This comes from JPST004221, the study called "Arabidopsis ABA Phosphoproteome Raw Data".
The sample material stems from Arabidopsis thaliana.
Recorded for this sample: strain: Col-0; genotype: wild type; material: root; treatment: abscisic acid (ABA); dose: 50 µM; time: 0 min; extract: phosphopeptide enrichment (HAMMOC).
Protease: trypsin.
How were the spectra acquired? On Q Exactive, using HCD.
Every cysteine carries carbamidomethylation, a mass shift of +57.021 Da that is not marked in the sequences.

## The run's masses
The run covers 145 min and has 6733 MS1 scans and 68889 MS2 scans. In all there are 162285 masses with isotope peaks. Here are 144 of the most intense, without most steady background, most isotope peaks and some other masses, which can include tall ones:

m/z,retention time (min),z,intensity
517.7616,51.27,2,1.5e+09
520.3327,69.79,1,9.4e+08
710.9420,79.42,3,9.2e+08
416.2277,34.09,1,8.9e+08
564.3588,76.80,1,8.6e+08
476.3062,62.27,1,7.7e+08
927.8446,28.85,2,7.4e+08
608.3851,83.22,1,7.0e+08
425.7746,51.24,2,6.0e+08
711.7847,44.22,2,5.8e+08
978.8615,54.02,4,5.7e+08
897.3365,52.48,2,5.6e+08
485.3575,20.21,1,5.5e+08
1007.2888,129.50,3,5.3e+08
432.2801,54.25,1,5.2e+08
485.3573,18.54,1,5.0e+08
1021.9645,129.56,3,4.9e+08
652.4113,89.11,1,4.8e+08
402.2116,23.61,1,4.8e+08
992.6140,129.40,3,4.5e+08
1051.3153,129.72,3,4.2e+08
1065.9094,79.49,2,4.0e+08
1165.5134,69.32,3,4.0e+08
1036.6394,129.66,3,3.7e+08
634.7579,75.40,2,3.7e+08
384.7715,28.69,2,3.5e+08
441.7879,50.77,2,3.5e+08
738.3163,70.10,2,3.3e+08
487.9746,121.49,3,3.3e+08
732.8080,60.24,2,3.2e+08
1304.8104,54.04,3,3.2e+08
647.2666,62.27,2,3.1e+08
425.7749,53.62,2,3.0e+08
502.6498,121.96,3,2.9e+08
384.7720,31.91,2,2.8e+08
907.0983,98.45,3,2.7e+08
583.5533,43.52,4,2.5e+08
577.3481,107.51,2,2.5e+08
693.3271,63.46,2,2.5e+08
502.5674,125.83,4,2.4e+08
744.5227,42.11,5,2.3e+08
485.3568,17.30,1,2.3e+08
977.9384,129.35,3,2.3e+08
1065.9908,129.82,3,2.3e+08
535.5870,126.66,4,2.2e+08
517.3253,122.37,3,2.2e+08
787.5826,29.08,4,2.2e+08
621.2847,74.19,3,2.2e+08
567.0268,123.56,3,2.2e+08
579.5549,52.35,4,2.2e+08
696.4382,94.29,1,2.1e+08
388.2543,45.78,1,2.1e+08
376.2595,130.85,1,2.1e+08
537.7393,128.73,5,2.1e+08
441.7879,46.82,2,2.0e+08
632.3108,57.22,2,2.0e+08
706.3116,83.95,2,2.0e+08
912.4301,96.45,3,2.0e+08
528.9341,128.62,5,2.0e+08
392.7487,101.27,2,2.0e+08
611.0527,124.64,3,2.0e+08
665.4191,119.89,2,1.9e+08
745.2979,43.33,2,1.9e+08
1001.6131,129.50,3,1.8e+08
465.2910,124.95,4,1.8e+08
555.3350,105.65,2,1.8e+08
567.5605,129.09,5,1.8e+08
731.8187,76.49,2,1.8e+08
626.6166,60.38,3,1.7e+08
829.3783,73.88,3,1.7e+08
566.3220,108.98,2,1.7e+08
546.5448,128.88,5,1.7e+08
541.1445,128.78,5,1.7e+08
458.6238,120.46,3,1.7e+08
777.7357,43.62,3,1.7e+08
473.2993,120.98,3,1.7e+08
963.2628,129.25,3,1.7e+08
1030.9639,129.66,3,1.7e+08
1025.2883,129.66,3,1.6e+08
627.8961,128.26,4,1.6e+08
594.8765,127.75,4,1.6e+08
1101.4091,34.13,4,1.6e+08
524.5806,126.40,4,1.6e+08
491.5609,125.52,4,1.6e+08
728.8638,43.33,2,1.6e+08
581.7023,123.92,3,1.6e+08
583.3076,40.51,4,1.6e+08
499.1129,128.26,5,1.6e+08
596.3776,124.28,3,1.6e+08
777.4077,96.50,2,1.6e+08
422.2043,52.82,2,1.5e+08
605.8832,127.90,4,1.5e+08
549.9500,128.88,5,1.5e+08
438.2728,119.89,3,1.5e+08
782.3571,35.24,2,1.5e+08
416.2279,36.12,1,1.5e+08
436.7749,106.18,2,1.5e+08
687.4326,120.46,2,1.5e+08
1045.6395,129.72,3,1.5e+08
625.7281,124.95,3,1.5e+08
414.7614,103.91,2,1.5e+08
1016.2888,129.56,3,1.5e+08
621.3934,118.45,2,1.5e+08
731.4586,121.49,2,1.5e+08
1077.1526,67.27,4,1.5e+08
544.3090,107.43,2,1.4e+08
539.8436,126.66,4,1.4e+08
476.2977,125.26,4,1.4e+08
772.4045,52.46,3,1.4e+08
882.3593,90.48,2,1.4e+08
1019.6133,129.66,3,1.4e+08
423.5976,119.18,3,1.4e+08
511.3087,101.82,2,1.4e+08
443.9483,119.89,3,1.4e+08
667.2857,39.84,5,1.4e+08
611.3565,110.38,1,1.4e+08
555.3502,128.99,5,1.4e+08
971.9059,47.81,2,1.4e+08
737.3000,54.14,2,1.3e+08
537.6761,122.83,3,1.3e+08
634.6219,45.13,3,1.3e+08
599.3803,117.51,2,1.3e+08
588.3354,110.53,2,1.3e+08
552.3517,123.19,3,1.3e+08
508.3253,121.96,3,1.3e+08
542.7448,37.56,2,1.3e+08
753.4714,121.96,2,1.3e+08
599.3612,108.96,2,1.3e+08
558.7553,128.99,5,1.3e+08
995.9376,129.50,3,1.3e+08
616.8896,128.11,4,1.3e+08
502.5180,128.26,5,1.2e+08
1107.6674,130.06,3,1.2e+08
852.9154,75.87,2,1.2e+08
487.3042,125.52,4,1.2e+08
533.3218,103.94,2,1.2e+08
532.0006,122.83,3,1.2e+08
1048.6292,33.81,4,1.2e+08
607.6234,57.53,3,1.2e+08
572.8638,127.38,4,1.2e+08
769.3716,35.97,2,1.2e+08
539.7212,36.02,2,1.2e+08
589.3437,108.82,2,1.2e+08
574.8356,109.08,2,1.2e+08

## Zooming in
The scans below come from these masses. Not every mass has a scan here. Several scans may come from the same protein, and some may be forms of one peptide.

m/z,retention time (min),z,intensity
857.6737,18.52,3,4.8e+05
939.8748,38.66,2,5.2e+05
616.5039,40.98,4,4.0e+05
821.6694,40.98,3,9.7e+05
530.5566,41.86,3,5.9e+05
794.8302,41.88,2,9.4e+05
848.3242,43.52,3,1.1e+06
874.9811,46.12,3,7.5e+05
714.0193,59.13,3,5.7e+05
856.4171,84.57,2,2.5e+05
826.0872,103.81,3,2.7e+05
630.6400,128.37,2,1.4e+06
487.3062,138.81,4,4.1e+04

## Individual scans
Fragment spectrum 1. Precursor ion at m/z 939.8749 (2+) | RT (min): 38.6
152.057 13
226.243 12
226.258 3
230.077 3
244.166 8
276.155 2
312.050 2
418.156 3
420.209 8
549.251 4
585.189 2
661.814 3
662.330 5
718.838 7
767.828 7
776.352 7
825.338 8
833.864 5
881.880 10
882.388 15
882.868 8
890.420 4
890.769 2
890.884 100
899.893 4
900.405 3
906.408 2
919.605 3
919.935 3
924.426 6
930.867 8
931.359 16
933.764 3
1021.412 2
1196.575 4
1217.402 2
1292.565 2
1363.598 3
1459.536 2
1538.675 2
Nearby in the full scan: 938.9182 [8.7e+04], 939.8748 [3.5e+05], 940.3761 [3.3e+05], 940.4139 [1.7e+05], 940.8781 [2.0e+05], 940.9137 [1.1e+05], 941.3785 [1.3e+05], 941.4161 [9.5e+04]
Peak labels: 276.155 = y2 +EK, 420.209 = y4 +GS, 549.251 = y5 +E, 662.330 = y6 +L, 924.426 = y8 +FD, 1196.575 = y11 +GSK, 1363.598 = y12 +S[Phospho], 767.828 = y15++ +GGG, 825.338 = y16++ +D, 230.077 = b2 +ND, 1217.402 = b12, 1459.536 = b14 +LE, 906.408 = y8-H2O, 661.814 = y13-H3PO4++, 718.838 = y15-H3PO4++, 776.352 = y16-H3PO4++, 833.864 = y17-H3PO4++, 585.189 = b7-H3PO4, 890.884 = prec-H3PO4++, 930.867 = prec-H2O++, 931.359 = prec-NH3++
Proposed peptides:
* NDDGGGS[Phospho]GSKFDLEGSEK | 0.95

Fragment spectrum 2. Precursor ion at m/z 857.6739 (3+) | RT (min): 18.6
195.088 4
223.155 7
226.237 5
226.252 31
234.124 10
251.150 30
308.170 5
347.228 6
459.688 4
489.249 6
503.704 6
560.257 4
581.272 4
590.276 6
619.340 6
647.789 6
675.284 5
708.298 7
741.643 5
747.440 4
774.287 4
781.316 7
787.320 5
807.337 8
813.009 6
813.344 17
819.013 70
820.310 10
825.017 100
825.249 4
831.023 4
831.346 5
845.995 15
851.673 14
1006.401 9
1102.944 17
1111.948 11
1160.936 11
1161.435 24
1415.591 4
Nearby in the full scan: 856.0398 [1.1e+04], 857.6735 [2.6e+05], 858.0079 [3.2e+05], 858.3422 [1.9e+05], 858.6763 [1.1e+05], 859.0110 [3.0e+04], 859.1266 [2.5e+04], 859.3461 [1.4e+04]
Peak labels: 347.228 = y3 +SLK, 619.340 = y6 +NSA, 747.440 = y7 +K, 489.249 = y9++ +DD, 590.276 = y11++ +SD, 647.789 = y12++ +D, 1160.936 = y22++, 251.150 = b2 +IH, 308.170 = b3 +G, 560.257 = b5 +HD, 675.284 = b6 +D, 581.272 = y11-H2O++, 813.344 = y16-NH3++, 1111.948 = y22-H3PO4++, 831.346 = b8-H3PO4, 459.688 = b9-H3PO4++, 223.155 = a2, 825.017 = prec-H3PO4+++, 851.673 = prec-H2O+++, 195.088 = internal HG, 1161.435 = y22++ isotope
Proposed peptides:
* IHGHDDSS[Phospho]SSSSDSDDDKNSASLK | 0.20
* IHGHDDS[Phospho]SSSSSDSDDDKNSASLK | 0.20
* IHGHDDSSS[Phospho]SSSDSDDDKNSASLK | 0.15
* IHGHDDSSSSSS[Phospho]DSDDDKNSASLK | 0.10
The peaks do not settle the modification site.

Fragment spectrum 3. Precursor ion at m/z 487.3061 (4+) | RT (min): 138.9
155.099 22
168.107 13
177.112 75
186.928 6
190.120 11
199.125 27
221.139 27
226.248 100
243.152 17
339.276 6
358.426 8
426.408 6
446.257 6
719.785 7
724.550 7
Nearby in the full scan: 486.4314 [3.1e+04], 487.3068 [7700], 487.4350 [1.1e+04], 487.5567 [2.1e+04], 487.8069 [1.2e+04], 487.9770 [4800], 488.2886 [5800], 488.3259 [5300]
Peak labels: no ion series assigned
Proposed peptides: no reliable match

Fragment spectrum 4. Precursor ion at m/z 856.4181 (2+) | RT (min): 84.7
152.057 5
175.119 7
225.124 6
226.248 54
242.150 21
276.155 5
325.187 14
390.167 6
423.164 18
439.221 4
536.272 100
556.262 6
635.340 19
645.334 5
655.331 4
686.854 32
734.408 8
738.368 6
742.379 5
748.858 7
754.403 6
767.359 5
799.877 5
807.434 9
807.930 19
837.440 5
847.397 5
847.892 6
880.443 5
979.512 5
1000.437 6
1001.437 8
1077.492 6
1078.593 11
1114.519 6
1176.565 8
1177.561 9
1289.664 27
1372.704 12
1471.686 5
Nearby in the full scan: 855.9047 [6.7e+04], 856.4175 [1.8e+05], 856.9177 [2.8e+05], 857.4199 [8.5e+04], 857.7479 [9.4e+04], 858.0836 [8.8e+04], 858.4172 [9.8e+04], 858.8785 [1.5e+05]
Peak labels: 276.155 = y2 +EK, 439.221 = y3 +Y, 536.272 = y4 +P, 635.340 = y5 +V, 734.408 = y6 +V, 1289.664 = y11, 645.334 = y11++, 799.877 = y13++ +QT[Phospho], 242.150 = b2 +IQ, 423.164 = b3 +T[Phospho], 1077.492 = b9, 1176.565 = b10 +V, 1372.704 = y12-H3PO4, 686.854 = y12-H3PO4++, 225.124 = b2-NH3, 325.187 = b3-H3PO4, 767.359 = b7-H3PO4, 880.443 = b8-H3PO4, 979.512 = b9-H3PO4, 847.892 = prec-NH3++, 390.167 = internal PYE, 556.262 = internal PTDEI, 655.331 = internal PTDEIV, 1177.561 = b10 isotope
Proposed peptides:
* IQT[Phospho]PTDEIVVPYEK | 0.99

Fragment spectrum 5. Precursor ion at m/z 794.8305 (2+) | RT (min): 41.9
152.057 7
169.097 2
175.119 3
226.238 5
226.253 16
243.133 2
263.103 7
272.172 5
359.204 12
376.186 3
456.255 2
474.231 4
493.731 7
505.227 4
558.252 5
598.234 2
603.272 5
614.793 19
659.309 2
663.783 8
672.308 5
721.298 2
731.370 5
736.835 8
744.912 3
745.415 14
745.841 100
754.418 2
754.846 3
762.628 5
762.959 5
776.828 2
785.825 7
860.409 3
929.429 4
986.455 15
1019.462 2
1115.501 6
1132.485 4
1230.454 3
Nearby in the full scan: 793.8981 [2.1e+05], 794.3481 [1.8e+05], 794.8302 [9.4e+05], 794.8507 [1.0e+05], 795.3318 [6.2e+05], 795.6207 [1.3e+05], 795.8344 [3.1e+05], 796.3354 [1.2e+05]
Peak labels: 175.119 = y1 +R, 272.172 = y2 +P, 359.204 = y3 +S, 474.231 = y4 +D, 603.272 = y5 +E, 731.370 = y6 +K, 860.409 = y7 +E, 663.783 = y11++, 721.298 = y12++ +D, 263.103 = b2 +FD, 376.186 = b3 +L, 505.227 = b4 +E, 1230.454 = b10, 929.429 = y8-H3PO4, 986.455 = y9-H3PO4, 493.731 = y9-H3PO4++, 1115.501 = y10-H3PO4, 558.252 = y10-H3PO4++, 598.234 = y10-H2O++, 614.793 = y11-H3PO4++, 672.308 = y12-H3PO4++, 1132.485 = b10-H3PO4, 745.841 = prec-H3PO4++, 785.825 = prec-H2O++, 243.133 = internal LE
Proposed peptides:
* FDLEGS[Phospho]EKEDSPR | 0.99

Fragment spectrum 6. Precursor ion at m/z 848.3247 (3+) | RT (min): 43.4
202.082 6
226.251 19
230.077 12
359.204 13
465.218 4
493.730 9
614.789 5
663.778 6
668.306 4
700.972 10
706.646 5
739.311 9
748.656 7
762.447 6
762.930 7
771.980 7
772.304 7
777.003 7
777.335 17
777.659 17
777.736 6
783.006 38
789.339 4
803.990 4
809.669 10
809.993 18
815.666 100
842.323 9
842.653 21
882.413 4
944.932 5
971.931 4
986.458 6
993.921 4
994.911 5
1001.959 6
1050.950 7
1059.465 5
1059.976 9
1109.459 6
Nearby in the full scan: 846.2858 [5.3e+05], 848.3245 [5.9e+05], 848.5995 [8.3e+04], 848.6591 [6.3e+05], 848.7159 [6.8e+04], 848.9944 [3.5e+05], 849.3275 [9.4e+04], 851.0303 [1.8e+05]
Peak labels: 359.204 = y3 +SPR, 663.778 = y11++, 230.077 = b2 +ND, 465.218 = y8-H3PO4++, 986.458 = y9-H3PO4, 493.730 = y9-H3PO4++, 614.789 = y11-H3PO4++, 993.921 = y18-H3PO4++, 1050.950 = y20-H3PO4++, 202.082 = a2, 815.666 = prec-H3PO4+++, 842.323 = prec-H2O+++, 842.653 = prec-NH3+++
Proposed peptides:
* NDDGGGS[Phospho]GSKFDLEGS[Phospho]EKEDSPR | 0.45
* NDDGGGSGS[Phospho]KFDLEGS[Phospho]EKEDSPR | 0.40
The peaks do not settle the modification site.

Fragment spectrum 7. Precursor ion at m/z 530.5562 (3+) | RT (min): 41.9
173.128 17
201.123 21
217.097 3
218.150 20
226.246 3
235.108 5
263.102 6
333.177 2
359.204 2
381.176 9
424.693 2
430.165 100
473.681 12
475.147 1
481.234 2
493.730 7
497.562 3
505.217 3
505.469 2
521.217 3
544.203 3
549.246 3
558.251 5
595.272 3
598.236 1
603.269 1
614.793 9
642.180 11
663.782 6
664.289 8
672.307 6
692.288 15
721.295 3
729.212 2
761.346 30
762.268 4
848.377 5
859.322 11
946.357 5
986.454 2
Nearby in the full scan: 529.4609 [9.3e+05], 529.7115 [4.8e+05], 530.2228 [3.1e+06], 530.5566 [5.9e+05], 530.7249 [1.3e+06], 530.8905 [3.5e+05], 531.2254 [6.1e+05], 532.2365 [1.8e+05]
Peak labels: 359.204 = y3 +SPR, 603.269 = y5 +ED, 663.782 = y11++, 721.295 = y12++ +D, 263.102 = b2 +FD, 986.454 = y9-H3PO4, 493.730 = y9-H3PO4++, 558.251 = y10-H3PO4++, 598.236 = y10-H2O++, 614.793 = y11-H3PO4++, 672.307 = y12-H3PO4++, 235.108 = a2, 497.562 = prec-H3PO4+++, 664.289 = y11++ isotope
Proposed peptides:
* FDLEGS[Phospho]EKEDSPR isolated at M+1 | 0.90
* FDLEGSEKEDS[Phospho]PR isolated at M+1 | 0.05
The peaks do not settle the modification site.

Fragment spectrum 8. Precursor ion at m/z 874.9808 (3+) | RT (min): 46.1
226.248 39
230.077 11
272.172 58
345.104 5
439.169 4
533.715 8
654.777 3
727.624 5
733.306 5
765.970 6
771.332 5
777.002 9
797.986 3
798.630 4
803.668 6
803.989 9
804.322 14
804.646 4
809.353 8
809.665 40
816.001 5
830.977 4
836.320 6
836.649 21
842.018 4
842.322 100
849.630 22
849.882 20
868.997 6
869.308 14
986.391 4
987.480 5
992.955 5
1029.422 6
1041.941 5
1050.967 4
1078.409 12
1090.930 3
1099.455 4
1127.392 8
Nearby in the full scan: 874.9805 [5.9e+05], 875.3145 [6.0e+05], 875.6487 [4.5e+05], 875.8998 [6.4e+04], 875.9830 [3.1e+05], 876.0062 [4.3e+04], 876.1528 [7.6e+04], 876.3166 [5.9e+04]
Peak labels: 272.172 = y2 +PR, 439.169 = y3 +S[Phospho], 230.077 = b2 +ND, 345.104 = b3 +D, 533.715 = y9-H3PO4++, 654.777 = y11-H3PO4++, 849.882 = y14-H3PO4++, 1090.930 = y20-H3PO4++, 986.391 = b19-H3PO4++, 1127.392 = b21-H3PO4++, 842.322 = prec-H3PO4+++, 869.308 = prec-NH3+++
Proposed peptides:
* NDDGGGS[Phospho]GSKFDLEGS[Phospho]EKEDS[Phospho]PR | 0.45
* NDDGGGSGS[Phospho]KFDLEGS[Phospho]EKEDS[Phospho]PR | 0.35
The peaks do not settle the modification site.

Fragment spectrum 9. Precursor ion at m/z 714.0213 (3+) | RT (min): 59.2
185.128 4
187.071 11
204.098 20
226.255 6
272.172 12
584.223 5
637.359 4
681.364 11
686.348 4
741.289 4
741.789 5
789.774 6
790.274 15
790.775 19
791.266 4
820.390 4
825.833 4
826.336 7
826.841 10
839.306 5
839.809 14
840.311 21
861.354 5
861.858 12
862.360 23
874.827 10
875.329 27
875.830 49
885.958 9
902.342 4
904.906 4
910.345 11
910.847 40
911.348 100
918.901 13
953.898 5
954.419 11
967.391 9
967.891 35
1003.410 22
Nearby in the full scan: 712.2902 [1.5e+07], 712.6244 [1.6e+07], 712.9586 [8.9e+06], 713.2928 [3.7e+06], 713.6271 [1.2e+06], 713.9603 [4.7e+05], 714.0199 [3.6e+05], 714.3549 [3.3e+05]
Peak labels: 820.390 = y15++, 681.364 = prec-H3PO4+++
Proposed peptides:
* GISSGVVSEPASNSVIS[Phospho]GEKR | 0.35
* GISSGVVSEPASNS[Phospho]VISGEKR | 0.15
* GISSGVVSEPAS[Phospho]NSVISGEKR | 0.05
The peaks do not settle the modification site.

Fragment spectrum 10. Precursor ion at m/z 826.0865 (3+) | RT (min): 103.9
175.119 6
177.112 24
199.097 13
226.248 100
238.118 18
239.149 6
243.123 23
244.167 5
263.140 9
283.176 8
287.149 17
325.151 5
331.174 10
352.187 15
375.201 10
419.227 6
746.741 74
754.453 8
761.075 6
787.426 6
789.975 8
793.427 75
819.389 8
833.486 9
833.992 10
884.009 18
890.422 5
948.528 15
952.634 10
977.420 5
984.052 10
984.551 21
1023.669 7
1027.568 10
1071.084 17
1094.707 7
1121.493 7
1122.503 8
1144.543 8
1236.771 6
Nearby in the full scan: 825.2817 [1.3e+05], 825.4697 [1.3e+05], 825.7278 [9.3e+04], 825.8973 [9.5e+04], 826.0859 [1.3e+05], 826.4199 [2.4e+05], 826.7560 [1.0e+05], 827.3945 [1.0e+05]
Peak labels: 952.634 = y9, 1023.669 = y10 +A, 1094.707 = y11 +A, 1236.771 = y13 +AA, 754.453 = y16++ +AAE, 789.975 = y17++ +A, 833.486 = y18++ +S, 884.009 = y19++ +T, 948.528 = y20++ +E, 984.052 = y21++ +A, 1027.568 = y22++ +S, 1071.084 = y23++ +S, 746.741 = y24+++ +P, 238.118 = b3-H3PO4, 325.151 = b4-H3PO4, 793.427 = prec-H3PO4+++, 833.992 = y18++ isotope, 984.551 = y21++ isotope
Proposed peptides:
* S[Phospho]APSSAETSAAAEAAAAAVIRPVVAK | 0.90

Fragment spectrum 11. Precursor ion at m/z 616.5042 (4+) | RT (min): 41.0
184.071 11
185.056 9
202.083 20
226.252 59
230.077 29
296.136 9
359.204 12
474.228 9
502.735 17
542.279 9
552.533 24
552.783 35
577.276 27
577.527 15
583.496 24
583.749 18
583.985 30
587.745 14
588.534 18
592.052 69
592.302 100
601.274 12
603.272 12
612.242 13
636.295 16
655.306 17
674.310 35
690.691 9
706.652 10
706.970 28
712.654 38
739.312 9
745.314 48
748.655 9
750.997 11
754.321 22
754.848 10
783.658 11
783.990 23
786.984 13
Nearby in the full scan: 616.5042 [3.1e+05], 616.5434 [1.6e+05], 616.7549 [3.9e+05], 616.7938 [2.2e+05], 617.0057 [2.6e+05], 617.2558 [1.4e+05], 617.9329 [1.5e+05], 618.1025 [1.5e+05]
Relative to scan 5, the neutral mass is about 874.34 Da heavier. Recurring here: that scan's y3, y4 and y5.
Peak labels: 359.204 = y3 +SPR, 474.228 = y4 +D, 603.272 = y5 +E, 502.735 = y9++, 754.848 = y13++, 706.970 = y20+++, 745.314 = y21+++ +D, 783.658 = y22+++ +D, 230.077 = b2 +ND, 202.083 = a2, 612.242 = prec-NH3++++, 783.990 = y22+++ isotope
Proposed peptides:
* NDDGGGS[Phospho]GSKFDLEGSEKEDSPR | 0.50
* NDDGGGSGS[Phospho]KFDLEGSEKEDSPR | 0.40
The peaks do not settle the modification site.

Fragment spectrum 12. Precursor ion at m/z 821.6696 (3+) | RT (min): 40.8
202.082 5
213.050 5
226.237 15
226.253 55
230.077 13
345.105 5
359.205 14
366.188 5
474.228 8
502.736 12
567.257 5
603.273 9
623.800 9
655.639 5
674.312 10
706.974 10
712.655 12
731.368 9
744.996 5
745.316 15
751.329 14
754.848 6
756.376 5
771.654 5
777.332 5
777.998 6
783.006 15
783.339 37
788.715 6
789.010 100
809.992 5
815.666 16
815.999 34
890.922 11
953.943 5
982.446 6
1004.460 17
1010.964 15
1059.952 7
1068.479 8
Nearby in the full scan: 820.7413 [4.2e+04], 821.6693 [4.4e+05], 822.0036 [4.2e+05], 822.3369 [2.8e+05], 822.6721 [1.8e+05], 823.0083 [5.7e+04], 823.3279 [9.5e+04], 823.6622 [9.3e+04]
Compared with scan 1, the neutral mass is about 584.25 Da heavier. The peaks in common include that scan's b2. Moved by the same mass, divided by the ion's charge: that scan's y4 to 1004.460 (y9 here), y15++ to 1059.952 (y20++ here).
Peak labels: 359.205 = y3 +SPR, 474.228 = y4 +D, 603.273 = y5 +E, 731.368 = y6 +K, 366.188 = y6++, 1004.460 = y9 +GSE, 502.736 = y9++, 567.257 = y10++ +E, 623.800 = y11++ +L, 754.848 = y13++ +FD, 890.922 = y16++ +GSK, 1059.952 = y20++, 706.974 = y20+++, 745.316 = y21+++ +D, 230.077 = b2 +ND, 345.105 = b3 +D, 953.943 = y18-H3PO4++, 982.446 = y19-H3PO4++, 1010.964 = y20-H3PO4++, 1068.479 = y21-H3PO4++, 213.050 = b2-NH3, 202.082 = a2, 789.010 = prec-H3PO4+++, 815.666 = prec-H2O+++, 815.999 = prec-NH3+++
Proposed peptides:
* NDDGGGS[Phospho]GSKFDLEGSEKEDSPR | 0.90
* NDDGGGSGS[Phospho]KFDLEGSEKEDSPR | 0.05
The peaks do not settle the modification site.

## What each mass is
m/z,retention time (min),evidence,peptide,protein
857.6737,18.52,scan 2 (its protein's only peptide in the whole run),IHGHDDSS[Phospho]SSSSDSDDDKNSASLK (only a guess),"RTNLB3, if the peptide is right (rests on one peptide)"
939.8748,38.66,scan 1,NDDGGGS[Phospho]GSKFDLEGSEK,PBS1
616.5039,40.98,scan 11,NDDGGGS[Phospho]GSKFDLEGSEKEDSPR (site uncertain),PBS1
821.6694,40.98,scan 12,NDDGGGS[Phospho]GSKFDLEGSEKEDSPR (site uncertain),PBS1
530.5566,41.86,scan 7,FDLEGS[Phospho]EKEDSPR isolated at M+1 (site uncertain),PBS1
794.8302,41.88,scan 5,FDLEGS[Phospho]EKEDSPR,PBS1
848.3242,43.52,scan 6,NDDGGGS[Phospho]GSKFDLEGS[Phospho]EKEDSPR (site uncertain),PBS1
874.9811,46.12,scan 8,NDDGGGS[Phospho]GSKFDLEGS[Phospho]EKEDS[Phospho]PR (site uncertain),PBS1
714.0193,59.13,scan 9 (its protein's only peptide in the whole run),GISSGVVSEPASNSVIS[Phospho]GEKR (only a guess),"hypothetical protein (A0A7G2EEZ2), if the peptide is right (rests on one peptide)"
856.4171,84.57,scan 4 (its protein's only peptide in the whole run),IQT[Phospho]PTDEIVVPYEK,UGP2 (rests on one peptide)
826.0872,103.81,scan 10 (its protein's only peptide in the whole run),S[Phospho]APSSAETSAAAEAAAAAVIRPVVAK,XI-H (rests on one peptide)
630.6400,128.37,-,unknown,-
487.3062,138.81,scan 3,unknown,-

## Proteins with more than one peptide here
- Scans 1, 5, 6, 7, 8, 11 and 12: 3 peptides of Serine/threonine-protein kinase PBS1 (PBS1, Q9FE20). These scans cover residues 390-412 of its 456 residues.